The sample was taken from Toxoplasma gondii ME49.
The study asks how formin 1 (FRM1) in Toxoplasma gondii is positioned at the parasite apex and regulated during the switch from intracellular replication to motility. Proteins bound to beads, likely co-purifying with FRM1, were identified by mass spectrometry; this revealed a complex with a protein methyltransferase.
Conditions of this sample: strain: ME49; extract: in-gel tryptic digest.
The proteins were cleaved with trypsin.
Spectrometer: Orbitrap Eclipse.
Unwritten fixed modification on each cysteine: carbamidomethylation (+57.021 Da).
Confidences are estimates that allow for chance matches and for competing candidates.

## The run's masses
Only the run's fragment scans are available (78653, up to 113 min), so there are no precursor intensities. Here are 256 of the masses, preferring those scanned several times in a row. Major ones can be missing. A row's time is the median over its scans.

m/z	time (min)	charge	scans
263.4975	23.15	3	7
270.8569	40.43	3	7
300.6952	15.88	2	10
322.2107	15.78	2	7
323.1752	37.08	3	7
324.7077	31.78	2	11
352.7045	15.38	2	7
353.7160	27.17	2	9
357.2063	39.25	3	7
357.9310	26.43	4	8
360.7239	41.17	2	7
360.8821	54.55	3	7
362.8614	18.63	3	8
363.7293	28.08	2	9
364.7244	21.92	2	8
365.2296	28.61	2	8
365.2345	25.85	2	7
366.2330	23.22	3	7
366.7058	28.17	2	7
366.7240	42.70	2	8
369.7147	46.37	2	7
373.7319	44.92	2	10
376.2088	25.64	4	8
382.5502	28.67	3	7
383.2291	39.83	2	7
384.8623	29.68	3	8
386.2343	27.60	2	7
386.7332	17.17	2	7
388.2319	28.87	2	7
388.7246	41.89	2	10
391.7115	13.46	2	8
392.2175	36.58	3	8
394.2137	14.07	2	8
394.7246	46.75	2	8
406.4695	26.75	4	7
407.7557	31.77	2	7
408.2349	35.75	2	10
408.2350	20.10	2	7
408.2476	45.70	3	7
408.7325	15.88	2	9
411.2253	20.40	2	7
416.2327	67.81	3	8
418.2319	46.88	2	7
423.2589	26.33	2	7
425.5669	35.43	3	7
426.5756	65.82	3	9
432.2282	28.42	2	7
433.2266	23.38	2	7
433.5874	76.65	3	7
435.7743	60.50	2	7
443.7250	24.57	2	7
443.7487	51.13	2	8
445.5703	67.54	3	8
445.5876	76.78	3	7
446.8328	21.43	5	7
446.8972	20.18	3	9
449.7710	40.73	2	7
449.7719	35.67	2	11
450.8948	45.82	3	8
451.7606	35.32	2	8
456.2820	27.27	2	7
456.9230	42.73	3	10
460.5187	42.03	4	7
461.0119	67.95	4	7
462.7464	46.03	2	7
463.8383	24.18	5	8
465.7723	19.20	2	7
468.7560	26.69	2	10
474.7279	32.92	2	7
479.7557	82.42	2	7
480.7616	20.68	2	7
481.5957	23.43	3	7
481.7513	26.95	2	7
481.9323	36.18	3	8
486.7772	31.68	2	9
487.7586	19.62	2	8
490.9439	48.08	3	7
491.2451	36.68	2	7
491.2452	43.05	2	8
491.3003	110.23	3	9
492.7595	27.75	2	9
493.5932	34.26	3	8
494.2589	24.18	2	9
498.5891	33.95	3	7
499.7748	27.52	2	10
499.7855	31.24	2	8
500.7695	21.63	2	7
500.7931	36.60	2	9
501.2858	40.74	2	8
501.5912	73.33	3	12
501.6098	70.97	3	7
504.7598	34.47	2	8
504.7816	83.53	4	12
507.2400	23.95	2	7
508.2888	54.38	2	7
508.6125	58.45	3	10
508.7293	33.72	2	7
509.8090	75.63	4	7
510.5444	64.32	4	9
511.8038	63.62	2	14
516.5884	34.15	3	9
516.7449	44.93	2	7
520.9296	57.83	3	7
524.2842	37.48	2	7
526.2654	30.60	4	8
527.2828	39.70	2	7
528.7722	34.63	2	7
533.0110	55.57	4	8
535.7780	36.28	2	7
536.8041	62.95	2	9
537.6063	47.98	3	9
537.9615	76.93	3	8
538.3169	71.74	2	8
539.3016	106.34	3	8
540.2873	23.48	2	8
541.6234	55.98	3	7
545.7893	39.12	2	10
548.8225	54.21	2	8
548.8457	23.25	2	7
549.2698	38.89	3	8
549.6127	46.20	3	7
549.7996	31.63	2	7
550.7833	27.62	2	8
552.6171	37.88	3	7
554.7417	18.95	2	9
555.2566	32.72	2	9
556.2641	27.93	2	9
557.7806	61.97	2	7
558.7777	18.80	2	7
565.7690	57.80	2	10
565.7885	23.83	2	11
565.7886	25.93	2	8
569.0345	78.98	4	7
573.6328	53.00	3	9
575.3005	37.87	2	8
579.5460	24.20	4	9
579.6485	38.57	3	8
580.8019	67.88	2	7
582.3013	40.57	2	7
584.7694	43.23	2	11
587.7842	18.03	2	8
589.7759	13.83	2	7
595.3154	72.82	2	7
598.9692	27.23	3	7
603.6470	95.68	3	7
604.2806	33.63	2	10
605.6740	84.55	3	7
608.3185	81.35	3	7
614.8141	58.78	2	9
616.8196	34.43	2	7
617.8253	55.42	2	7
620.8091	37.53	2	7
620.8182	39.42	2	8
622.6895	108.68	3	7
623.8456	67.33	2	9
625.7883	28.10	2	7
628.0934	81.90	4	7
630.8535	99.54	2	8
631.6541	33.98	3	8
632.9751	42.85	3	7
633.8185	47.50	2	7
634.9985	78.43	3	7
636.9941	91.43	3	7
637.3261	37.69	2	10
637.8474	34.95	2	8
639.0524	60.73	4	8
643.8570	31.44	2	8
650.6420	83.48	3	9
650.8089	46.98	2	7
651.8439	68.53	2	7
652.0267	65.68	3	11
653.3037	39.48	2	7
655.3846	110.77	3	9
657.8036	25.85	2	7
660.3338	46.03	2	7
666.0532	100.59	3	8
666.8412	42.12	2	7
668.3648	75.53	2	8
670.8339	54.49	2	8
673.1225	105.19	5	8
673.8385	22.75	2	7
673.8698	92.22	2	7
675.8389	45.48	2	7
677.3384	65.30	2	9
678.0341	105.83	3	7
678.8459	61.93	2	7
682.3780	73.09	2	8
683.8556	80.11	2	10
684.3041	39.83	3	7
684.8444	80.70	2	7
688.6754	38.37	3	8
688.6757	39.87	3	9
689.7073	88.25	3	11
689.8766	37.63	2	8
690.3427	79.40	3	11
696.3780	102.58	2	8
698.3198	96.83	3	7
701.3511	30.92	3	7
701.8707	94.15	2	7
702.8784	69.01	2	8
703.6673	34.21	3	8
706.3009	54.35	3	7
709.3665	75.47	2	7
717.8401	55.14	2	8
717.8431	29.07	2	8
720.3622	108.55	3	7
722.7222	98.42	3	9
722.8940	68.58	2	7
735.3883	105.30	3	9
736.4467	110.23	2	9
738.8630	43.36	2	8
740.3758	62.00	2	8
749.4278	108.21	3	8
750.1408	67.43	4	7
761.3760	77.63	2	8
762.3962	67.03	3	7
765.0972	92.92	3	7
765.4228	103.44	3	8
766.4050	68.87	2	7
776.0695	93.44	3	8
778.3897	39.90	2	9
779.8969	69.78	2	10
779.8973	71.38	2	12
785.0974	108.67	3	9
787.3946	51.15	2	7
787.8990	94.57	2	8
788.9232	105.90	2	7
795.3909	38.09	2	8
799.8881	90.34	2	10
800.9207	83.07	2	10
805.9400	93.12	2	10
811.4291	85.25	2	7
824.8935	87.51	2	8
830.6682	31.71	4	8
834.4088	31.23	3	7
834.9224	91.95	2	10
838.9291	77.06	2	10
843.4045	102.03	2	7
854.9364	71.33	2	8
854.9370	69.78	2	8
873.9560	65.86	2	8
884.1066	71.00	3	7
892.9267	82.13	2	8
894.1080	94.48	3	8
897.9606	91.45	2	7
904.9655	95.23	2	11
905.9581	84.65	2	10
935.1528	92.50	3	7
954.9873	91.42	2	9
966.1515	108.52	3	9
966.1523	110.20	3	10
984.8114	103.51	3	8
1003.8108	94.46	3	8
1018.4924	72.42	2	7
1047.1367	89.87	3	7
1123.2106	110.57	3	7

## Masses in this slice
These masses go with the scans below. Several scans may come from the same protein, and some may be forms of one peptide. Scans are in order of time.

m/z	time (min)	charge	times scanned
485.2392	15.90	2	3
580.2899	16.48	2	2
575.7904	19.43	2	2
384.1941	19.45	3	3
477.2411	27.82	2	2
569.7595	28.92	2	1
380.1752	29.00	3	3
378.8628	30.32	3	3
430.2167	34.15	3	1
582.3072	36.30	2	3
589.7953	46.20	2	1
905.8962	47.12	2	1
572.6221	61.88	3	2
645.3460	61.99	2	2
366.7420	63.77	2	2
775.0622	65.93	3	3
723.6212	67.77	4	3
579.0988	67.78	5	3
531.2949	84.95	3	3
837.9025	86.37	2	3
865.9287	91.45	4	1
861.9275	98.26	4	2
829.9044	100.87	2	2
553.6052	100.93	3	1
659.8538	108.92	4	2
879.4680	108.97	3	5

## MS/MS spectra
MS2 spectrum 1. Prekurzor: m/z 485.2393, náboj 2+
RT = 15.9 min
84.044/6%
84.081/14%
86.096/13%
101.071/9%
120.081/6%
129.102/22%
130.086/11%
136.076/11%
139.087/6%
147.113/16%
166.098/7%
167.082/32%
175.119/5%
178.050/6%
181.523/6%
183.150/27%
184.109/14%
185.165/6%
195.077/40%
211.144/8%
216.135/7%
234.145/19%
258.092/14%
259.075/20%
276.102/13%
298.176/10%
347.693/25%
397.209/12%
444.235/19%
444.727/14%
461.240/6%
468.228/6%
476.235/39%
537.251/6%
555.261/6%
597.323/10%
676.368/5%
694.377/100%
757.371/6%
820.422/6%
Assigned peaks: y1 +K 147.113 | y2 +S 234.145 | y3 +Y 397.209 | y5 +IS 597.323 | y6 +P 694.377 | y6++ 347.693 | b2 +QM[Oxidation] 276.102 | y1-H2O 129.102 | y1-NH3 130.086 | y2-H2O 216.135 | y6-H2O 676.368 | b2-H2O 258.092 | b2-NH3 259.075 | b4-H2O 468.228 | b5-H2O 555.261 | a1 101.071 | p-H2O++ 476.235 | internal PI-CO 183.150 | internal PI 211.144 | internal PIS 298.176 | internal PISY 461.240 | imm. Q-NH3 84.044 | imm. K-NH3 84.081 | imm. L/I 86.096 | imm. Y 136.076
Best hit: QM[Oxidation]PISYSK
Confidence: confident, 99%
Close rivals: n/a

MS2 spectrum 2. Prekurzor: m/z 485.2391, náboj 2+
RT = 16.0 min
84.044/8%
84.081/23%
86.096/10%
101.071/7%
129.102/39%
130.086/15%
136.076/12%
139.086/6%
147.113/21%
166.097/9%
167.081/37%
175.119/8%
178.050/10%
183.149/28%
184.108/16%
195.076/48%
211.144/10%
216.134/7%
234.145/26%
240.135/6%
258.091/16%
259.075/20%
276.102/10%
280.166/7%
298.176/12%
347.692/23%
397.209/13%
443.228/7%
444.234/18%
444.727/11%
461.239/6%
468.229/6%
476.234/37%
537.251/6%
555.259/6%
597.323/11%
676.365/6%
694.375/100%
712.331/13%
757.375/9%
The same precursor as scan 1 and at about the same time. The peaks in common include scan 1's b2, y1, y2, y3, y5, y6 and y6++.
Assigned peaks: y1 +K 147.113 | y2 +S 234.145 | y3 +Y 397.209 | y5 +IS 597.323 | y6 +P 694.375 | y6++ 347.692 | b2 +QM[Oxidation] 276.102 | y1-H2O 129.102 | y1-NH3 130.086 | y2-H2O 216.134 | y6-H2O 676.365 | b2-H2O 258.091 | b2-NH3 259.075 | b4-H2O 468.229 | b5-H2O 555.259 | a1 101.071 | p-H2O++ 476.234 | internal PI-CO 183.149 | internal PI 211.144 | internal PIS-H2O 280.166 | internal PIS 298.176 | internal PISY 461.239 | imm. Q-NH3 84.044 | imm. K-NH3 84.081 | imm. L/I 86.096 | imm. Y 136.076
Best hit: QM[Oxidation]PISYSK
Confidence: confident, 99%
Close rivals: n/a

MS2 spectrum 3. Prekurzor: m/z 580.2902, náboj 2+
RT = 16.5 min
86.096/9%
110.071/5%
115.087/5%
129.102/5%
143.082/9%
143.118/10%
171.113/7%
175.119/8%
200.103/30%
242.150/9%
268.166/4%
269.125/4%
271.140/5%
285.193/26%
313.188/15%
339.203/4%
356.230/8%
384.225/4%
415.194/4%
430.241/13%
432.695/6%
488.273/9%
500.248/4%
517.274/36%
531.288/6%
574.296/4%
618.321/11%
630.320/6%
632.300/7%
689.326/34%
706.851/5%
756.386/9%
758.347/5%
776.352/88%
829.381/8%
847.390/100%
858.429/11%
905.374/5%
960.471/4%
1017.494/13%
Assigned peaks: y1 +R 175.119 | y4 +PAS 430.241 | y5 +S 517.274 | y6 +D 632.300 | y7 +G 689.326 | y8 +S 776.352 | y9 +A 847.390 | y10 +L 960.471 | y11 +G 1017.494 | b2 +AA 143.082 | b3 +G 200.103 | b4 +L 313.188 | b5 +A 384.225 | y5-NH3 500.248 | y8-H2O 758.347 | y9-H2O 829.381 | y9-H2O++ 415.194 | a2 115.087 | a4 285.193 | a5 356.230 | internal GL-CO 143.118 | internal GL 171.113 | internal AGL 242.150 | imm. L/I 86.096
Best hit: AAGLASGDSPASR
Confidence: confident, 99%
Close rivals: n/a

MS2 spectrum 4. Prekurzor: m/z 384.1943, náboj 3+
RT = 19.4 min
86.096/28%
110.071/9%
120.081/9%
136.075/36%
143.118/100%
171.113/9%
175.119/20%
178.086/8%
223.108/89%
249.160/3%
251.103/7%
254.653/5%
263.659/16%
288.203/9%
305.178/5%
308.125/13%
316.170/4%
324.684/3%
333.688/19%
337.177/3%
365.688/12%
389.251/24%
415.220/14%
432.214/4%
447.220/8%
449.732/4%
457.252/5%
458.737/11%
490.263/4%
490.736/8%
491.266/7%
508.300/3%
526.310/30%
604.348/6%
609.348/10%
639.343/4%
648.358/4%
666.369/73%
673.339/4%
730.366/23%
Assigned peaks: y1 +R 175.119 | y2 +I 288.203 | y3 +T 389.251 | y4 +H 526.310 | y4++ 263.659 | y5++ +M[Oxidation] 337.177 | y6 +G 730.366 | y6++ 365.688 | y7++ +Y 447.220 | y8++ +S 490.736 | b2 +GI 171.113 | y4-H2O 508.300 | y4-H2O++ 254.653 | y5-CH4SO 609.348 | y5-CH4SO++ 305.178 | y6-CH4SO 666.369 | y6-CH4SO++ 333.688 | y7-CH4SO++ 415.220 | y8-CH4SO++ 458.737 | a2 143.118 | internal SY-CO 223.108 | internal SY 251.103 | internal SYG 308.125 | imm. L/I 86.096 | imm. H 110.071 | imm. Y 136.075
Best hit: GISYGM[Oxidation]HTIR
Confidence: confident, 99%
Close rivals: n/a

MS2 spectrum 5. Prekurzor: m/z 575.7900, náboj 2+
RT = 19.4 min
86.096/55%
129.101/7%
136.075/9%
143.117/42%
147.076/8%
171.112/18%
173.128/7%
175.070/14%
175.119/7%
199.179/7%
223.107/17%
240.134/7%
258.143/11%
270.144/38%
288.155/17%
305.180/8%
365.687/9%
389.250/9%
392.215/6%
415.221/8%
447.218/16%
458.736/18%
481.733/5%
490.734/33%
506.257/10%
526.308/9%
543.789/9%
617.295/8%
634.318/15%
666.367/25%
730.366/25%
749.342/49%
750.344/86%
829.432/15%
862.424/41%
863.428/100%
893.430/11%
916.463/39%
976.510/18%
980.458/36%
Same neutral mass as scan 4, at another charge and at about the same time. Recurring here: that scan's b2, y1, y3, y4, y6, y6++, y7++ and y8++.
Assigned peaks: y1 +R 175.119 | y3 +TI 389.250 | y4 +H 526.308 | y6 +GM[Oxidation] 730.366 | y6++ 365.687 | y7 +Y 893.430 | y7++ 447.218 | y8 +S 980.458 | y8++ 490.734 | b2 +GI 171.112 | b3 +S 258.143 | y6-CH4SO 666.367 | y7-CH4SO 829.432 | y7-CH4SO++ 415.221 | y8-CH4SO 916.463 | y8-CH4SO++ 458.736 | y8-H2O++ 481.733 | b3-H2O 240.134 | a2 143.117 | p-CH4SO++ 543.789 | imm. L/I 86.096 | imm. Y 136.075
Best hit: GISYGM[Oxidation]HTIR
Confidence: confident, 99%
Close rivals: n/a
Another precursor seems to contribute: SSILDQNSSAK [z=2] - b2 175.070 | b3 288.155 | y3 305.180 | y4 392.215 | y5 506.257 | y6 634.318 | y7 749.342 | y8 862.424

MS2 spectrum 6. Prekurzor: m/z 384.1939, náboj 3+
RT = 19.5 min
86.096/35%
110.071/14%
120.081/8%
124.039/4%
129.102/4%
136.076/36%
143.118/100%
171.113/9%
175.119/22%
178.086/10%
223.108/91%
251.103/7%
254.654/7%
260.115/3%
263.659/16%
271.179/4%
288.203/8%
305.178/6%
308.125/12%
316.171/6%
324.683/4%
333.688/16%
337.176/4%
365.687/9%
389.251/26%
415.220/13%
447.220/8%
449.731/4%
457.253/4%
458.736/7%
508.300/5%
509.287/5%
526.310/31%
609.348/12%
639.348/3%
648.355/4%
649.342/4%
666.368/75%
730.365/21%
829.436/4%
Same precursor as scan 4 and at about the same time. The peaks in common include scan 4's y2, y3, y4, y4++, y5++, y6, y6++ and y7++.
Assigned peaks: y1 +R 175.119 | y2 +I 288.203 | y3 +T 389.251 | y4 +H 526.310 | y4++ 263.659 | y5++ +M[Oxidation] 337.176 | y6 +G 730.365 | y6++ 365.687 | y7++ +Y 447.220 | b2 +GI 171.113 | y2-NH3 271.179 | y4-H2O 508.300 | y4-NH3 509.287 | y4-H2O++ 254.654 | y5-CH4SO 609.348 | y5-CH4SO++ 305.178 | y6-CH4SO 666.368 | y6-CH4SO++ 333.688 | y7-CH4SO 829.436 | y7-CH4SO++ 415.220 | a2 143.118 | internal SY-CO 223.108 | internal SY 251.103 | internal SYG 308.125 | imm. L/I 86.096 | imm. H 110.071 | imm. Y 136.076
Best hit: GISYGM[Oxidation]HTIR
Confidence: confident, 99%
Close rivals: n/a

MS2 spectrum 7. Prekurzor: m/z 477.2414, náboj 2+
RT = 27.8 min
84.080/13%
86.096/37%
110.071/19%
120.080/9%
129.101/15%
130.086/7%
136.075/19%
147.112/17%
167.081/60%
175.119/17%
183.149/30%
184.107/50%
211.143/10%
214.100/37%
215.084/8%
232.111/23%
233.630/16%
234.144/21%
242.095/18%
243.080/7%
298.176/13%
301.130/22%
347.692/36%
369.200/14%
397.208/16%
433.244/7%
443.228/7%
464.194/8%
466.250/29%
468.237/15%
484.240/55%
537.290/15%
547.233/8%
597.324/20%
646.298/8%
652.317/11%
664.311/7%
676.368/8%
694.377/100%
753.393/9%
Against scan 2, this peptide measures about 16.00 Da lighter. Recurring here: that scan's y1, y2, y3, y5, y6 and y6++.
Assigned peaks: y1 +K 147.112 | y2 +S 234.144 | y3 +Y 397.208 | y4 +S 484.240 | y5 +I 597.324 | y6 +P 694.377 | y6++ 347.692 | y1-H2O 129.101 | y1-NH3 130.086 | y6-H2O 676.368 | b2-H2O 242.095 | b2-NH3 243.080 | a2 232.111 | p-H2O++ 468.237 | internal PI-CO 183.149 | internal PI 211.143 | internal PIS 298.176 | imm. K-NH3 84.080 | imm. L/I 86.096 | imm. Y 136.075
Best hit: QMPISYSK
Confidence: confident, 99%
Close rivals: n/a
Another precursor seems to contribute: YHYTVIDAPGHR [z=3] - y1 175.119 | b2 301.130 | y3 369.200 | b3 464.194 | y4 466.250 | y5 537.290 | y6 652.317 | b5 664.311

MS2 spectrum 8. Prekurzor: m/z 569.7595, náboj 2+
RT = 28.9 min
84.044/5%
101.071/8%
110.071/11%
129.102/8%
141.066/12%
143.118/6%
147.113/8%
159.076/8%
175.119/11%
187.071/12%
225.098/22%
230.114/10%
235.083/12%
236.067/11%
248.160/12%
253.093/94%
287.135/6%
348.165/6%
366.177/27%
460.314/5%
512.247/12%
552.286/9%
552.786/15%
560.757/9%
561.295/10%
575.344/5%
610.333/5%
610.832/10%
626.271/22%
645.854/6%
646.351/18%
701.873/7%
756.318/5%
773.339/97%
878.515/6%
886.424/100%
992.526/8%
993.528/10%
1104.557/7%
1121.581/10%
Assigned peaks: y1 +R 175.119 | y4 +CQY 626.271 | y5 +F 773.339 | y6 +L 886.424 | y7++ +H 512.247 | b2 +DH 253.093 | b3 +L 366.177 | y5-NH3 756.318 | b2-H2O 235.083 | b3-H2O 348.165 | a2 225.098 | p-H2O++ 560.757 | imm. Q-NH3 84.044 | imm. Q 101.071 | imm. H 110.071
Best hit: DHLFCQYR
Confidence: confident, 99%
Close rivals: n/a

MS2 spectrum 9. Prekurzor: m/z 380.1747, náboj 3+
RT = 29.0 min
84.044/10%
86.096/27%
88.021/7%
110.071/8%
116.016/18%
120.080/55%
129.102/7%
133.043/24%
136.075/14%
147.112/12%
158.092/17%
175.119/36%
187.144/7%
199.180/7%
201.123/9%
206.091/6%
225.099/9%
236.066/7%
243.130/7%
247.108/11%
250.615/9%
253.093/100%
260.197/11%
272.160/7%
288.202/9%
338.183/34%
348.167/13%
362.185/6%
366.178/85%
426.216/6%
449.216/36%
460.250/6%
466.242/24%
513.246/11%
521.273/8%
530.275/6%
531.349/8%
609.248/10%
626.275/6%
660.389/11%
Same neutral mass as scan 8, in a different charge state and at about the same time. The peaks in common include scan 8's b2, b3, y1 and y4.
Assigned peaks: y1 +R 175.119 | y2 +Y 338.183 | y3 +Q 466.242 | y4 +C 626.275 | b2 +DH 253.093 | b3 +L 366.178 | b4 +F 513.246 | y1-NH3 158.092 | y3-NH3 449.216 | y4-NH3 609.248 | b3-H2O 348.167 | a2 225.099 | imm. Q-NH3 84.044 | imm. L/I 86.096 | imm. H 110.071 | imm. F 120.080 | imm. C(cam) 133.043 | imm. Y 136.075
Best hit: DHLFCQYR
Confidence: confident, 99%
Close rivals: n/a

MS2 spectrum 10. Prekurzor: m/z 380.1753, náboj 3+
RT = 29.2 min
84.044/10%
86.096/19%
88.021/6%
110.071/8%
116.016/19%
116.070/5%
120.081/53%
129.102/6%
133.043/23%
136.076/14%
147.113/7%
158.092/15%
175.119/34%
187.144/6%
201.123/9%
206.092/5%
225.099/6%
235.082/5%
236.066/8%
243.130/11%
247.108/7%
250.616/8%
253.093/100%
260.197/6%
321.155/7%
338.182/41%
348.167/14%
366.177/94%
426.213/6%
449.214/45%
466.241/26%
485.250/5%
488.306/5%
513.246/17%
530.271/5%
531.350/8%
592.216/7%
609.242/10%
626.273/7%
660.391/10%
Same neutral mass as scan 8, in a different charge state and at about the same time. Shared peaks include that scan's b2, b3, y1 and y4.
Assigned peaks: y1 +R 175.119 | y2 +Y 338.182 | y3 +Q 466.241 | y4 +C 626.273 | b2 +DH 253.093 | b3 +L 366.177 | b4 +F 513.246 | y1-NH3 158.092 | y2-NH3 321.155 | y3-NH3 449.214 | y4-NH3 609.242 | b2-H2O 235.082 | b3-H2O 348.167 | a2 225.099 | a4 485.250 | imm. Q-NH3 84.044 | imm. L/I 86.096 | imm. H 110.071 | imm. F 120.081 | imm. C(cam) 133.043 | imm. Y 136.076
Best hit: DHLFCQYR
Confidence: confident, 99%
Close rivals: n/a

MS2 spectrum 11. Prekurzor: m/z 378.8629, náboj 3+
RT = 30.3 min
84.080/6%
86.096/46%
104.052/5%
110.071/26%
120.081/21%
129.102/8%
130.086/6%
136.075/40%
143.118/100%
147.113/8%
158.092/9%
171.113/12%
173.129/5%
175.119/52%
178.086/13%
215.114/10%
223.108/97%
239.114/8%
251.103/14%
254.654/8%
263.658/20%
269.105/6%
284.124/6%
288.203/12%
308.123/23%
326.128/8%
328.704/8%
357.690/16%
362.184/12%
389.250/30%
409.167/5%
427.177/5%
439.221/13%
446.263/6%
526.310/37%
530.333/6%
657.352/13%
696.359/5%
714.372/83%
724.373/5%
Compared with scan 6, this peptide measures about 15.99 Da lighter. Shared peaks include scan 6's b2, y1, y2, y3, y4 and y4++. Shifted by that mass, divided by the ion's charge: that scan's y6 to 714.372, y6++ to 357.690, y7++ to 439.221.
Assigned peaks: y1 +R 175.119 | y2 +I 288.203 | y3 +T 389.250 | y4 +H 526.310 | y4++ 263.658 | y5 +M 657.352 | y6 +G 714.372 | y6++ 357.690 | y7++ +Y 439.221 | b2 +GI 171.113 | y1-NH3 158.092 | y4-H2O++ 254.654 | y6-H2O 696.359 | a2 143.118 | internal SY-CO 223.108 | internal HT 239.114 | internal SY 251.103 | internal MH 269.105 | internal SYG 308.123 | internal GMH 326.128 | internal GMHT 427.177 | imm. L/I 86.096 | imm. M 104.052 | imm. H 110.071 | imm. Y 136.075
Best hit: GISYGMHTIR
Confidence: confident, 99%
Close rivals: n/a

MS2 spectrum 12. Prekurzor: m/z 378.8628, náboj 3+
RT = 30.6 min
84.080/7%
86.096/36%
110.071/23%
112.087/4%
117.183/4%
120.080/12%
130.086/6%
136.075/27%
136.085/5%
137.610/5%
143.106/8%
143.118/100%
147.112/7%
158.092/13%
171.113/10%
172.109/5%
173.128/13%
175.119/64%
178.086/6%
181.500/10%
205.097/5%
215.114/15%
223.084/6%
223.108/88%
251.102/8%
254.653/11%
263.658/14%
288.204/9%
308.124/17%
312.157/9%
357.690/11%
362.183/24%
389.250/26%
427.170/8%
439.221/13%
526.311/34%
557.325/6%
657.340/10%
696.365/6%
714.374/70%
The same precursor as scan 11 and at about the same time. Recurring here: scan 11's y1, y2, y3, y4, y4++, y6, y6++ and y7++.
Assigned peaks: y1 +R 175.119 | y2 +I 288.204 | y3 +T 389.250 | y4 +H 526.311 | y4++ 263.658 | y6 +GM 714.374 | y6++ 357.690 | y7++ +Y 439.221 | b2 +GI 171.113 | y1-NH3 158.092 | y4-H2O++ 254.653 | y6-H2O 696.365 | a2 143.118 | internal SY-CO 223.108 | internal SY 251.102 | internal SYG 308.124 | imm. L/I 86.096 | imm. H 110.071 | imm. R-NH3 112.087 | imm. Y 136.075
Best hit: GISYGMHTIR
Confidence: confident, 99%
Close rivals: n/a

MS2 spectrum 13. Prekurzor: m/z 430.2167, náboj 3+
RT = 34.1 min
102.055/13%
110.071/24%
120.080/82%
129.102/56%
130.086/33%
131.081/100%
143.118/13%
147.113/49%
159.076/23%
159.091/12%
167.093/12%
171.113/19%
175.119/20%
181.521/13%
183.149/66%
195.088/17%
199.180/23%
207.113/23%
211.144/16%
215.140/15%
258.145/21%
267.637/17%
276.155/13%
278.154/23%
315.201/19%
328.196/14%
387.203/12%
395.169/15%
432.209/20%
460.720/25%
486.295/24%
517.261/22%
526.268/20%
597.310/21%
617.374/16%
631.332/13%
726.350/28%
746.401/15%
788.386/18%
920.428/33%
Assigned peaks: y1 +K 147.113 | y2 +M 278.154 | y4 +FT 526.268 | y5 +A 597.310 | y6 +E 726.350 | y7++ +H 432.209 | y8 +G 920.428 | y8++ 460.720 | y9++ +I 517.261 | b2 +SA 159.076 | y1-H2O 129.102 | y1-NH3 130.086 | a2 131.081 | internal IG-CO 143.118 | internal GH-CO 167.093 | internal IG 171.113 | internal PI-CO 183.149 | internal GH 195.088 | internal PI 211.144 | internal GHEA 395.169 | imm. E 102.055 | imm. H 110.071 | imm. F 120.080
Best hit: SAPIGHEAFTMK
Confidence: confident, 99%
Close rivals: n/a

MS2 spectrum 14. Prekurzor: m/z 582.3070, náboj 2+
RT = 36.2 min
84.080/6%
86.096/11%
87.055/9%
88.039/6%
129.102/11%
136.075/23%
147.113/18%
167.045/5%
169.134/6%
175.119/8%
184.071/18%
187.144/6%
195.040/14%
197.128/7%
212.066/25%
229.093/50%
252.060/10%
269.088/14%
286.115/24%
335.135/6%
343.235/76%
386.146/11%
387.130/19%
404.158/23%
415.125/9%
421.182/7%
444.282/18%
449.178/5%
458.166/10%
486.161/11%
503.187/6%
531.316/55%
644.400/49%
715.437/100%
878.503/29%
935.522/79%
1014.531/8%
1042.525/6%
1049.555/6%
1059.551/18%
Assigned peaks: y1 +K 147.113 | y3 +PV 343.235 | y4 +T 444.282 | y5 +S 531.316 | y6 +I 644.400 | y7 +A 715.437 | y8 +Y 878.503 | y9 +G 935.522 | y10 +N 1049.555 | b2 +NN 229.093 | b3 +G 286.115 | b4 +Y 449.178 | y1-H2O 129.102 | b2-NH3 212.066 | b3-NH3 269.088 | b5-NH3 503.187 | a1 87.055 | a4 421.182 | internal PV-CO 169.134 | internal PV 197.128 | internal NGY 335.135 | imm. K-NH3 84.080 | imm. L/I 86.096 | imm. Y 136.075
Best hit: NNGYAISTPVK
Confidence: confident, 99%
Close rivals: n/a

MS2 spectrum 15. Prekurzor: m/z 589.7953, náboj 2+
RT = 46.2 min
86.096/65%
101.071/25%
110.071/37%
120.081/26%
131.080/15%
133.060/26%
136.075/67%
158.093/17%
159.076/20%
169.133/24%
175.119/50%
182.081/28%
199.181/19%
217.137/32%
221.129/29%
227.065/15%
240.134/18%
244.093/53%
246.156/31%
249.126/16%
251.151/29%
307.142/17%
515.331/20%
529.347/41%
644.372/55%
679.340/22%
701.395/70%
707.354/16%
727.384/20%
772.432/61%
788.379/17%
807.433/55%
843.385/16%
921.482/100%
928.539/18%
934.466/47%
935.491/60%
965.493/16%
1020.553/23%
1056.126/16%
Assigned peaks: y1 +R 175.119 | y5 529.347 | y6 +D 644.372 | y7 +G 701.395 | y8 +A 772.432 | y9 +Y 935.491 | b2 +DQ 244.093 | y1-NH3 158.093 | b2-NH3 227.065 | imm. L/I 86.096 | imm. Q 101.071 | imm. Y 136.075
Best hit: DQYAGDGIAIR
Confidence: confident, 99%
Close rivals: n/a

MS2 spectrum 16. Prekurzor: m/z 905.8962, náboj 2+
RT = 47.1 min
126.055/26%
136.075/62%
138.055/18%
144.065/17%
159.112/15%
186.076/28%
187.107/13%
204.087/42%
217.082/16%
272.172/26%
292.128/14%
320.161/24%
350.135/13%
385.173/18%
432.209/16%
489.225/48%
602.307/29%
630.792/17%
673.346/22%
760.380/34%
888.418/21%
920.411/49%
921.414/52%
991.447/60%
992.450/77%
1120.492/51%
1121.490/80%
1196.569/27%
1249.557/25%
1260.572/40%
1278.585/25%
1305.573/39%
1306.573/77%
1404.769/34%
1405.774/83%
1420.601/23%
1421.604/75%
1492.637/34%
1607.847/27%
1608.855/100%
Assigned peaks: y2 +PR 272.172 | y3 +C 432.209 | y4 +G 489.225 | y5 +L 602.307 | y6 +A 673.346 | y7 +S 760.380 | y8 +C 920.411 | y9 +A 991.447 | y10 +E 1120.492 | y12 +GQ 1305.573 | y13 +D 1420.601 | b3 +VGY 320.161 | internal GYA 292.128 | internal YAD 350.135 | imm. Y 136.075 | y8 isotope 921.414
Best hit: VGYADGQEACSALGCPR
Confidence: confident, 99%
Close rivals: n/a

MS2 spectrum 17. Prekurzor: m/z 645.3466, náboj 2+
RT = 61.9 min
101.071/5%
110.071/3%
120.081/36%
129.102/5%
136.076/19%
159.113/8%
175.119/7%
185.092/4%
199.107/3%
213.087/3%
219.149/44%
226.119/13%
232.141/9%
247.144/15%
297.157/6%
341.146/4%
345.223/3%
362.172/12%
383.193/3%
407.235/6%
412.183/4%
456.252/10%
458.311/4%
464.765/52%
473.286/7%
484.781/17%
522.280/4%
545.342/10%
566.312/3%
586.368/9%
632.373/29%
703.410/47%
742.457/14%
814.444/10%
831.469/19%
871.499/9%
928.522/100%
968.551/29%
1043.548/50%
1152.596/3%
Assigned peaks: y1 +R 175.119 | y2 +G 232.141 | y3 +I 345.223 | y4 +L 458.311 | y5 +S 545.342 | y6 +S 632.373 | y7 +A 703.410 | y8 +Q 831.469 | y9 +P 928.522 | y9++ 464.765 | y10 +D 1043.548 | y10++ 522.280 | b2 +FV 247.144 | b3 +D 362.172 | y8-NH3 814.444 | y8-H2O++ 407.235 | y9-NH3++ 456.252 | a2 219.149 | internal DP-CO 185.092 | internal DP 213.087 | internal PQ 226.119 | internal PQA 297.157 | internal DPQ 341.146 | internal DPQA 412.183 | imm. Q 101.071 | imm. F 120.081
Best hit: FVDPQASSLIGR
Confidence: confident, 99%
Close rivals: n/a

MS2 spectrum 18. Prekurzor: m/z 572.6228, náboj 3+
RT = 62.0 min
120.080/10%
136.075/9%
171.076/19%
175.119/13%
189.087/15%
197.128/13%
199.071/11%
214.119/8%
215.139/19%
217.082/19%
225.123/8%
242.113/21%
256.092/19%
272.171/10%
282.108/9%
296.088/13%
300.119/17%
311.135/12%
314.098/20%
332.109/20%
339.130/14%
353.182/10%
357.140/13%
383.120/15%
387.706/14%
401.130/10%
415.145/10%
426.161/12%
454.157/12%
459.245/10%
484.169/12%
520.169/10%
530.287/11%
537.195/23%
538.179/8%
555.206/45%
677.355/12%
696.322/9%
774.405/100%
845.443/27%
Assigned peaks: y1 +R 175.119 | y3 +FH 459.245 | y4 +A 530.287 | y5 +F 677.355 | y6 +P 774.405 | y6++ 387.706 | y7 +A 845.443 | b2-H2O 225.123 | b3-H2O 353.182 | a2 215.139 | imm. F 120.080
Best hit: ELQETGNVAPFAFHR
Confidence: probable, 90%
Close rivals: n/a

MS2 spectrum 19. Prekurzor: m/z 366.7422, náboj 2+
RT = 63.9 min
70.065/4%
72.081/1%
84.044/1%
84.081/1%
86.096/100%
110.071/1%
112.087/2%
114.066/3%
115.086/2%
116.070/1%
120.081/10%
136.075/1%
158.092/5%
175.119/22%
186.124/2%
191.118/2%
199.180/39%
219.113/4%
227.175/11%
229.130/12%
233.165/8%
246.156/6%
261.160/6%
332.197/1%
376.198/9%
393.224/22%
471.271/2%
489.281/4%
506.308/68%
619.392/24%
Assigned peaks: none
Best hit: none found

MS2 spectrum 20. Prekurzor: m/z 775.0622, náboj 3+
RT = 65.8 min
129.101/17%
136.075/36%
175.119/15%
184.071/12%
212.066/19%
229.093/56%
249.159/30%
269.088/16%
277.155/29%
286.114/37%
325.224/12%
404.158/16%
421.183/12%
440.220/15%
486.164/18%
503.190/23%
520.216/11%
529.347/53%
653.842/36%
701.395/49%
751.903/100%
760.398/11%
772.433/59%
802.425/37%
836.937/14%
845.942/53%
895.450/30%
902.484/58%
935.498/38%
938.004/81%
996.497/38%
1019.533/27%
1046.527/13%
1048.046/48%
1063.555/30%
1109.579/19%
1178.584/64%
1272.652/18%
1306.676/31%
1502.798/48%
Compared with scan 15, the neutral mass is about 1144.59 Da heavier. Recurring here: that scan's y1, y5, y7, y8 and y9.
Assigned peaks: y1 +R 175.119 | y5 529.347 | y7 +GD 701.395 | y8 +A 772.433 | y9 +Y 935.498 | y10 +Q 1063.555 | y11 +D 1178.584 | y12 +K 1306.676 | y12++ 653.842 | y14 +PV 1502.798 | y14++ 751.903 | y15++ +T 802.425 | y16++ +S 845.942 | y17++ +I 902.484 | y18++ +A 938.004 | y19++ +Y 1019.533 | y20++ +G 1048.046 | b2 +NN 229.093 | b3 +G 286.114 | b5 +YA 520.216 | y10-NH3 1046.527 | y16-H2O++ 836.937 | b2-NH3 212.066 | b3-NH3 269.088 | b5-NH3 503.190 | internal PVK 325.224 | imm. Y 136.075
Best hit: NNGYAISTPVKDQYAGDGIAIR
Confidence: confident, 99%
Close rivals: n/a

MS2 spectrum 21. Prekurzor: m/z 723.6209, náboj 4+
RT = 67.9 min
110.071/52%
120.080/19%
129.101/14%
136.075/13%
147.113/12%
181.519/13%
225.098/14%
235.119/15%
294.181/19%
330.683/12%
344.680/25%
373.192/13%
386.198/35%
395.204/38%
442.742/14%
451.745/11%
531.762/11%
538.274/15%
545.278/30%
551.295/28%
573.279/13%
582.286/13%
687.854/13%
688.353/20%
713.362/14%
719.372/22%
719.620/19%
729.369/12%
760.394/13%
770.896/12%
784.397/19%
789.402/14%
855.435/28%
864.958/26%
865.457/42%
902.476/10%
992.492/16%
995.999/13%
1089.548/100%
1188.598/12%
Assigned peaks: y1 +K 147.113 | y2 +F 294.181 | y7 713.362 | y8 +A 784.397 | y9 +A 855.435 | y10 +H 992.492 | y11 +P 1089.548 | y11++ 545.278 | y17++ 864.958 | b2 +HS 225.098 | b5 +VNL 551.295 | b6 +H 688.353 | b6++ 344.680 | b7 +T 789.402 | b7++ 395.204 | b8 +I 902.476 | b8++ 451.745 | b9++ +C 531.762 | b10++ +T 582.286 | y1-H2O 129.101 | b7-H2O++ 386.198 | b8-H2O++ 442.742 | b10-H2O++ 573.279 | b13-NH3++ 729.369 | internal PH 235.119 | imm. H 110.071 | imm. F 120.080 | imm. Y 136.075 | y17++ isotope 865.457
Best hit: HSVNLHTICTPLTTQVPHAAGAGYAFK
Confidence: confident, 99%
Close rivals: n/a

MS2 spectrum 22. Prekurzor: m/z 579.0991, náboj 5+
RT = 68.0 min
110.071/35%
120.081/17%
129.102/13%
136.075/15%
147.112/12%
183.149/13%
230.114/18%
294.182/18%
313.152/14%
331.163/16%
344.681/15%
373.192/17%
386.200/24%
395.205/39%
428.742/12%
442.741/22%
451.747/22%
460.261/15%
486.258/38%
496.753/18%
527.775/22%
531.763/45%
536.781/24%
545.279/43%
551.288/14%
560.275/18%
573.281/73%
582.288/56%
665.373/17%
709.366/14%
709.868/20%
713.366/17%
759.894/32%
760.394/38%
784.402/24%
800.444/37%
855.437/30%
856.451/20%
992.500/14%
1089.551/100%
The same neutral mass as scan 21, in a different charge state and at about the same time. Recurring here: that scan's y1, y2, y7, y8, y9, y10, y11 and y11++.
Assigned peaks: y1 +K 147.112 | y2 +F 294.182 | y7 713.366 | y8 +A 784.402 | y9 +A 855.437 | y10 +H 992.500 | y10++ 496.753 | y11 +P 1089.551 | y11++ 545.279 | y14++ +TQV 709.366 | y15++ +T 759.894 | b6++ 344.681 | b7++ +T 395.205 | b8++ +I 451.747 | b9++ +C 531.763 | b10++ +T 582.288 | y1-H2O 129.102 | y17-NH3++ 856.451 | b7-H2O++ 386.200 | b8-H2O++ 442.741 | b10-H2O++ 573.281 | internal TQ 230.114 | internal TTQ-H2O 313.152 | internal TTQ 331.163 | imm. H 110.071 | imm. F 120.081 | imm. Y 136.075 | y14++ isotope 709.868 | y15++ isotope 760.394
Best hit: HSVNLHTICTPLTTQVPHAAGAGYAFK
Confidence: confident, 99%
Close rivals: n/a

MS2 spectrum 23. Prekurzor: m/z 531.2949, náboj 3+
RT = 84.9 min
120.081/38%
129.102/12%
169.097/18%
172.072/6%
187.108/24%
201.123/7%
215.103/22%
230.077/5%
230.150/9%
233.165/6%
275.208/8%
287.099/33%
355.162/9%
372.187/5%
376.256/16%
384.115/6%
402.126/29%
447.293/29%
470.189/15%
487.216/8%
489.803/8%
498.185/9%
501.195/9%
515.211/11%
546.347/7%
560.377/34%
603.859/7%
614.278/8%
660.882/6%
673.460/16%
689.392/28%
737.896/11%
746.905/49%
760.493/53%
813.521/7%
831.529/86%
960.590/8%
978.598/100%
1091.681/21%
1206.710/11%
Assigned peaks: y2 +KK 275.208 | y3 +T 376.256 | y4 +A 447.293 | y5 +L 560.377 | y6 +L 673.460 | y7 +S 760.493 | y8 +A 831.529 | y9 +F 978.598 | y9++ 489.803 | y10 +L 1091.681 | y10++ 546.347 | y11 +D 1206.710 | y11++ 603.859 | y12++ +N 660.882 | y13++ +G 689.392 | y14++ +D 746.905 | b2 +VD 215.103 | b5 +GND 501.195 | b6 +L 614.278 | y1-H2O 129.102 | y8-H2O 813.521 | y9-H2O 960.590 | y14-H2O++ 737.896 | a2 187.108 | internal GN 172.072 | internal SL 201.123 | internal ND 230.077 | internal TK 230.150 | internal DGN 287.099 | internal DGND 402.126 | imm. F 120.081
Best hit: VDGNDLFASLLATKK
Confidence: confident, 99%
Close rivals: n/a

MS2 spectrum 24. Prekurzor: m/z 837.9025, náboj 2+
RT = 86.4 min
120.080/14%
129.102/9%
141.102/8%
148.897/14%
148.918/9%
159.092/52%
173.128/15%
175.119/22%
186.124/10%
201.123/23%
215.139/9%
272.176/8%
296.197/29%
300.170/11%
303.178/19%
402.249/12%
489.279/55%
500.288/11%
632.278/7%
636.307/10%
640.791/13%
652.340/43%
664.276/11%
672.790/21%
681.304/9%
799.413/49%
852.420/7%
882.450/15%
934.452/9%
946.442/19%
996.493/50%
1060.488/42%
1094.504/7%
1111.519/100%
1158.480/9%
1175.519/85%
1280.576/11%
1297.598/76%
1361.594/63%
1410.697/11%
Assigned peaks: y1 +R 175.119 | y2 +Q 303.178 | y3 +V 402.249 | y4 +S 489.279 | y5 +Y 652.340 | y6 +F 799.413 | y7 +M[Oxidation] 946.442 | y8 +N 1060.488 | y9 +D 1175.519 | y10 +W 1361.594 | y10++ 681.304 | b2 +LS 201.123 | b4 +IW 500.288 | y7-CH4SO 882.450 | y8-CH4SO 996.493 | y9-CH4SO 1111.519 | y9-NH3 1158.480 | y10-CH4SO 1297.598 | y10-NH3++ 672.790 | b3-H2O 296.197 | a2 173.128 | internal IW-CO 272.176 | internal IW 300.170 | imm. F 120.080 | imm. W 159.092
Best hit: LSIWDNM[Oxidation]FYSVQR
Confidence: confident, 99%
Close rivals: n/a

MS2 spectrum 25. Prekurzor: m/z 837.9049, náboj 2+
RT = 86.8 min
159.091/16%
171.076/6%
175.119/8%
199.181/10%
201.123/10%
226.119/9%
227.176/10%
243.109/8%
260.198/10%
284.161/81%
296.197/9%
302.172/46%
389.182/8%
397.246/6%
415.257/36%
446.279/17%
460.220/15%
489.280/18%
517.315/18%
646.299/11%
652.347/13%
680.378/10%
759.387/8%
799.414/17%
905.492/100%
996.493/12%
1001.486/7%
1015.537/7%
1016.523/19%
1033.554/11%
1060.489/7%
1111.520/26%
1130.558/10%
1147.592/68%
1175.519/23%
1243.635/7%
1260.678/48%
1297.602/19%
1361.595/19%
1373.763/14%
Same precursor as scan 24 and at about the same time. The peaks in common include scan 24's b2, y1, y4, y5, y6, y8, y9 and y10.
Assigned peaks: y1 +R 175.119 | y4 +SVQ 489.280 | y5 +Y 652.347 | y6 +F 799.414 | y8 +NM[Oxidation] 1060.489 | y9 +D 1175.519 | y10 +W 1361.595 | b2 +LS 201.123 | y8-CH4SO 996.493 | y9-CH4SO 1111.520 | y10-CH4SO 1297.602 | b3-H2O 296.197 | imm. W 159.091
Best hit: LSIWDNM[Oxidation]FYSVQR
Confidence: confident, 99%
Close rivals: n/a

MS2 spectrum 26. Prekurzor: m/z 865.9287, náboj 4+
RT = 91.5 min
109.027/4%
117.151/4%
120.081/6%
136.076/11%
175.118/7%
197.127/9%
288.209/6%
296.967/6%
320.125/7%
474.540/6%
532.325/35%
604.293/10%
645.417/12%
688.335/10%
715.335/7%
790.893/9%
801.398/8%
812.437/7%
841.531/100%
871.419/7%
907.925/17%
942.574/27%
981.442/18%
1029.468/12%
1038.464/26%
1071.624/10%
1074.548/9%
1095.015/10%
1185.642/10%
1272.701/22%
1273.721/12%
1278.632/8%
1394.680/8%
Assigned peaks: y1 +R 175.118 | y4 +PIF 532.325 | y5 +I 645.417 | y7 +PV 841.531 | y8 +T 942.574 | y9 +E 1071.624 | y11 +SN 1272.701 | b16++ 907.925 | b17++ +M[Oxidation] 981.442 | b18++ +N 1038.464 | b19++ +I 1095.015 | b18-H2O++ 1029.468 | internal PV 197.127 | imm. F 120.081 | imm. Y 136.076
Best hit: EEAYHAGLIHTQFTTDM[Oxidation]NISNETPVIPIFR
Confidence: probable, 90%
Close rivals: n/a

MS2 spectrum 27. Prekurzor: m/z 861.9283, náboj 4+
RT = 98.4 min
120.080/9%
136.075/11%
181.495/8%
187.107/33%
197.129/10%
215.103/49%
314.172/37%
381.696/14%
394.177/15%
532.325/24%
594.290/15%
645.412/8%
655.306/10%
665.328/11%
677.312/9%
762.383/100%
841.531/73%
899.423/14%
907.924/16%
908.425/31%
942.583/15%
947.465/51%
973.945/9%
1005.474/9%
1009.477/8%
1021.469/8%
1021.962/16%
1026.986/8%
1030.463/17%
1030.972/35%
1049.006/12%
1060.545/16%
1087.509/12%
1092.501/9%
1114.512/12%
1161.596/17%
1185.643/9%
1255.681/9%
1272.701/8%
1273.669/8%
Against scan 26, this peptide measures about 16.00 Da lighter. Recurring here: scan 26's b16++, y4, y5, y7, y8 and y11. Shifted by that mass, divided by the ion's charge: that scan's b18++ to 1030.463.
Assigned peaks: y4 532.325 | y5 +I 645.412 | y7 +PV 841.531 | y8 +T 942.583 | y11 +SNE 1272.701 | b16++ 907.924 | b18++ +MN 1030.463 | y11-NH3 1255.681 | b16-NH3++ 899.423 | b18-H2O++ 1021.469 | b18-NH3++ 1021.962 | imm. F 120.080 | imm. Y 136.075 | b16++ isotope 908.425 | b18++ isotope 1030.972
Best hit: EEAYHAGLIHTQFTTDMNISNETPVIPIFR
Confidence: probable, 90%
Close rivals: n/a

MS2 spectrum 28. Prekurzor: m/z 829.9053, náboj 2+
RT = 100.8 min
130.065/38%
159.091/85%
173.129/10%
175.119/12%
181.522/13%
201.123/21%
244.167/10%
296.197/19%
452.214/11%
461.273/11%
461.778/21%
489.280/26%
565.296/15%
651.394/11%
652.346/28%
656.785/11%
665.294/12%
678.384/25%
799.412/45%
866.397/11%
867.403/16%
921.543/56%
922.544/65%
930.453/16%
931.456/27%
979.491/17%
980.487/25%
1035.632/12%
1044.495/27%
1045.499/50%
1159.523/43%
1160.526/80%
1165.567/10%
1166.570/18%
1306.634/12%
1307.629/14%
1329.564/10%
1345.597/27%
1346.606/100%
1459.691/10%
Relative to scan 24, this peptide measures about 15.99 Da lighter. The peaks in common include that scan's b2, y1, y4, y5 and y6. Shifted by that mass: that scan's y7 to 930.453, y8 to 1044.495, y9 to 1159.523, y10 to 1345.597.
Assigned peaks: y1 +R 175.119 | y4 +SVQ 489.280 | y5 +Y 652.346 | y6 +F 799.412 | y7 +M 930.453 | y8 +N 1044.495 | y9 +D 1159.523 | y10 +W 1345.597 | b2 +LS 201.123 | b3-H2O 296.197 | a2 173.129 | imm. W 159.091
Best hit: LSIWDNMFYSVQR
Confidence: confident, 99%
Close rivals: n/a

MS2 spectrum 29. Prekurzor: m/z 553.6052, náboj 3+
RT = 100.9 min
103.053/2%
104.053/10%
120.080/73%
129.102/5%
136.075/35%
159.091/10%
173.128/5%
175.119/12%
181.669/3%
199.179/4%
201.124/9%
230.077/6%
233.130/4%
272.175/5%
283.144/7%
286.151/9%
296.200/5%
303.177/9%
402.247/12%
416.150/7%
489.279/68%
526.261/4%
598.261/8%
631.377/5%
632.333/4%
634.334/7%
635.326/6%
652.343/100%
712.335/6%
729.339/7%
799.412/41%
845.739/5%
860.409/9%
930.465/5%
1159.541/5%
Same neutral mass as scan 28, in a different charge state and at about the same time. Shared peaks include that scan's b2, y1, y4, y5 and y6.
Assigned peaks: y1 +R 175.119 | y2 +Q 303.177 | y3 +V 402.247 | y4 +S 489.279 | y5 +Y 652.343 | y6 +F 799.412 | b2 +LS 201.124 | b7 860.409 | y2-NH3 286.151 | y5-H2O 634.334 | b3-H2O 296.200 | b6-NH3 712.335 | a2 173.128 | internal DN 230.077 | imm. M 104.053 | imm. F 120.080 | imm. Y 136.075 | imm. W 159.091
Best hit: LSIWDNMFYSVQR
Confidence: confident, 99%
Close rivals: n/a

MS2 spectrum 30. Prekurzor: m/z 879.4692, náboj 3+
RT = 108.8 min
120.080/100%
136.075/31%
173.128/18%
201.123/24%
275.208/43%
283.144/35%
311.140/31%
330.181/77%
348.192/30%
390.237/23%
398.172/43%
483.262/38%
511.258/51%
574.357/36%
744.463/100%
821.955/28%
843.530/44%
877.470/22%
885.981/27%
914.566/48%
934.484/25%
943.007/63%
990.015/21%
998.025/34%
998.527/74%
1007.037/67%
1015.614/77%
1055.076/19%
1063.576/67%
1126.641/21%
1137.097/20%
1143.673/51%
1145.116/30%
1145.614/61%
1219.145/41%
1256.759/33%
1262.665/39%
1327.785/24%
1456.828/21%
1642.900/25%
Assigned peaks: y2 +KK 275.208 | y3 +D 390.237 | y5 +AL 574.357 | y7 +GL 744.463 | y8 +V 843.530 | y9 +A 914.566 | y10 +T 1015.614 | y11 +Q 1143.673 | y12 +L 1256.759 | y13 +A 1327.785 | y14 +E 1456.828 | y16 +GE 1642.900 | y16++ 821.955 | y17++ +Q 885.981 | y18++ +N 943.007 | y19++ +Q 1007.037 | y20++ +I 1063.576 | y21++ +Y 1145.116 | b2 +IS 201.123 | b3 +F 348.192 | b4 +Y 511.258 | y11-NH3 1126.641 | y17-NH3++ 877.470 | y18-NH3++ 934.484 | y19-H2O++ 998.025 | y19-NH3++ 998.527 | b3-H2O 330.181 | a2 173.128 | a4 483.262 | internal FY-CO 283.144 | internal FY 311.140 | internal SFY 398.172 | imm. F 120.080 | imm. Y 136.075 | y21++ isotope 1145.614
Best hit: ISFYIQNQGEEALQTAVGLALDKK
Confidence: confident, 99%
Close rivals: n/a

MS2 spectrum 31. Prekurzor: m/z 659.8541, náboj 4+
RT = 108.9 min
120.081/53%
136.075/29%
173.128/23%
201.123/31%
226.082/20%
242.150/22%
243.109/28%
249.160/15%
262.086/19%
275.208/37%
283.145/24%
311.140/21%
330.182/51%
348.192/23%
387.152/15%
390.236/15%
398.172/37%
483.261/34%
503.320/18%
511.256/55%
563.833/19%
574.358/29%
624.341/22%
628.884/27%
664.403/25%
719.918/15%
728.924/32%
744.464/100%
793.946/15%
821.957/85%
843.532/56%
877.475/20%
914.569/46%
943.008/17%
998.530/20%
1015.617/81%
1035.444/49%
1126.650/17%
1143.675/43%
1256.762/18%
The same neutral mass as scan 30, in a different charge state and at about the same time. The peaks in common include that scan's y7, y8, y9, y10, y11, y12, y16++ and y18++.
Assigned peaks: y2 +KK 275.208 | y3 +D 390.236 | y4 +L 503.320 | y5 +A 574.358 | y7 +GL 744.464 | y8 +V 843.532 | y9 +A 914.569 | y10 +T 1015.617 | y11 +Q 1143.675 | y12 +L 1256.762 | y12++ 628.884 | y13++ +A 664.403 | y14++ +E 728.924 | y16++ +GE 821.957 | y18++ +NQ 943.008 | b2 +IS 201.123 | b3 +F 348.192 | b4 +Y 511.256 | b5 +I 624.341 | y11-NH3 1126.650 | y11-NH3++ 563.833 | y14-H2O++ 719.918 | y17-NH3++ 877.475 | y19-NH3++ 998.530 | b3-H2O 330.182 | a2 173.128 | a4 483.261 | internal IQ 242.150 | internal QN 243.109 | internal FY-CO 283.145 | internal FY 311.140 | internal GEEA 387.152 | internal SFY 398.172 | imm. F 120.081 | imm. Y 136.075
Best hit: ISFYIQNQGEEALQTAVGLALDKK
Confidence: confident, 99%
Close rivals: n/a

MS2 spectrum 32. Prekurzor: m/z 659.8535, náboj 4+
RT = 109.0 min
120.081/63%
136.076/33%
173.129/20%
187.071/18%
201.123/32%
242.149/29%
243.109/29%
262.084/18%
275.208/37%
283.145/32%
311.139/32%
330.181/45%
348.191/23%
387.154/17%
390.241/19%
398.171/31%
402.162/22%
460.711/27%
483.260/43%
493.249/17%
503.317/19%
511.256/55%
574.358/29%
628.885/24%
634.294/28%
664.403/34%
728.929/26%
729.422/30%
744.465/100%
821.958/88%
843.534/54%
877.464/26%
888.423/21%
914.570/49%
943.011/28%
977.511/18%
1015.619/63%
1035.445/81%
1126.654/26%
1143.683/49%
Same neutral mass as scan 30, in a different charge state and at about the same time. Shared peaks include that scan's y5, y7, y8, y9, y10, y11, y16++ and y18++.
Assigned peaks: y2 +KK 275.208 | y3 +D 390.241 | y4 +L 503.317 | y5 +A 574.358 | y7 +GL 744.465 | y8 +V 843.534 | y9 +A 914.570 | y10 +T 1015.619 | y11 +Q 1143.683 | y12++ +L 628.885 | y13++ +A 664.403 | y14++ +E 728.929 | y16++ +GE 821.958 | y18++ +NQ 943.011 | b2 +IS 201.123 | b3 +F 348.191 | b4 +Y 511.256 | y11-NH3 1126.654 | y17-NH3++ 877.464 | b3-H2O 330.181 | b4-H2O 493.249 | a2 173.129 | a4 483.260 | internal GE 187.071 | internal IQ 242.149 | internal QN 243.109 | internal FY-CO 283.145 | internal FY 311.139 | internal GEEA 387.154 | internal SFY 398.171 | imm. F 120.081 | imm. Y 136.076
Best hit: ISFYIQNQGEEALQTAVGLALDKK
Confidence: confident, 99%
Close rivals: n/a

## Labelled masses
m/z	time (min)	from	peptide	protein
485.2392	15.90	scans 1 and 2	QM[Oxidation]PISYSK	2-oxoisovalerate dehydrogenase subunit alpha (S8GG59)
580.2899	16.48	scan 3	AAGLASGDSPASR	Transmembrane protein (S8GF26)
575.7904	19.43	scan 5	GISYGM[Oxidation]HTIR	2-oxoisovalerate dehydrogenase subunit alpha (S8GG59)
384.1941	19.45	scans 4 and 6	GISYGM[Oxidation]HTIR	2-oxoisovalerate dehydrogenase subunit alpha (S8GG59)
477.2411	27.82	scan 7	QMPISYSK	2-oxoisovalerate dehydrogenase subunit alpha (S8GG59)
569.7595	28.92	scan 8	DHLFCQYR	2-oxoisovalerate dehydrogenase subunit alpha (S8GG59)
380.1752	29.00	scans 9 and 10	DHLFCQYR	2-oxoisovalerate dehydrogenase subunit alpha (S8GG59)
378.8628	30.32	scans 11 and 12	GISYGMHTIR	2-oxoisovalerate dehydrogenase subunit alpha (S8GG59)
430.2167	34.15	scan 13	SAPIGHEAFTMK	Transmembrane protein (S8GF26)
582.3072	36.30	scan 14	NNGYAISTPVK	2-oxoisovalerate dehydrogenase subunit alpha (S8GG59)
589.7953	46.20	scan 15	DQYAGDGIAIR	2-oxoisovalerate dehydrogenase subunit alpha (S8GG59)
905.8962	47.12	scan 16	VGYADGQEACSALGCPR	Transmembrane protein (S8GF26)
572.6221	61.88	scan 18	ELQETGNVAPFAFHR	Transmembrane protein (S8GF26)
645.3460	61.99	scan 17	FVDPQASSLIGR	Transmembrane protein (S8GF26)
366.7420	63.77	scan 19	not assigned	-
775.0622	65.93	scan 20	NNGYAISTPVKDQYAGDGIAIR	2-oxoisovalerate dehydrogenase subunit alpha (S8GG59)
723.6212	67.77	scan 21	HSVNLHTICTPLTTQVPHAAGAGYAFK	2-oxoisovalerate dehydrogenase subunit alpha (S8GG59)
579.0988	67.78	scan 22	HSVNLHTICTPLTTQVPHAAGAGYAFK	2-oxoisovalerate dehydrogenase subunit alpha (S8GG59)
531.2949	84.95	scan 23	VDGNDLFASLLATKK	2-oxoisovalerate dehydrogenase subunit alpha (S8GG59)
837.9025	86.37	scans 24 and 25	LSIWDNM[Oxidation]FYSVQR	2-oxoisovalerate dehydrogenase subunit alpha (S8GG59)
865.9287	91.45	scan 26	EEAYHAGLIHTQFTTDM[Oxidation]NISNETPVIPIFR	2-oxoisovalerate dehydrogenase subunit alpha (S8GG59)
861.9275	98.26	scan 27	EEAYHAGLIHTQFTTDMNISNETPVIPIFR	2-oxoisovalerate dehydrogenase subunit alpha (S8GG59)
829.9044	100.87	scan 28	LSIWDNMFYSVQR	2-oxoisovalerate dehydrogenase subunit alpha (S8GG59)
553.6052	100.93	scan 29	LSIWDNMFYSVQR	2-oxoisovalerate dehydrogenase subunit alpha (S8GG59)
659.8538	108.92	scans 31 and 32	ISFYIQNQGEEALQTAVGLALDKK	2-oxoisovalerate dehydrogenase subunit alpha (S8GG59)
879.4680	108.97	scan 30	ISFYIQNQGEEALQTAVGLALDKK	2-oxoisovalerate dehydrogenase subunit alpha (S8GG59)

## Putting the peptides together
- Scans 1, 2, 4, 5, 6, 7, 8, 9, 10, 11, 12, 14, 15, 20, 21, 22, 23, 24, 25, 26, 27, 28, 29, 30, 31 and 32: 11 peptides of 2-oxoisovalerate dehydrogenase subunit alpha (TGME49_239490, S8GG59). These scans cover residues 174-203, 234-246, 250-281, 312-346 and 388-434 of its 571 residues.
- Scans 3, 13, 16, 17 and 18: 5 peptides of Transmembrane protein (TGME49_225320, S8GF26). These scans cover residues 136-147, 155-171, 264-278, 308-319 and 423-435 of its 504 residues.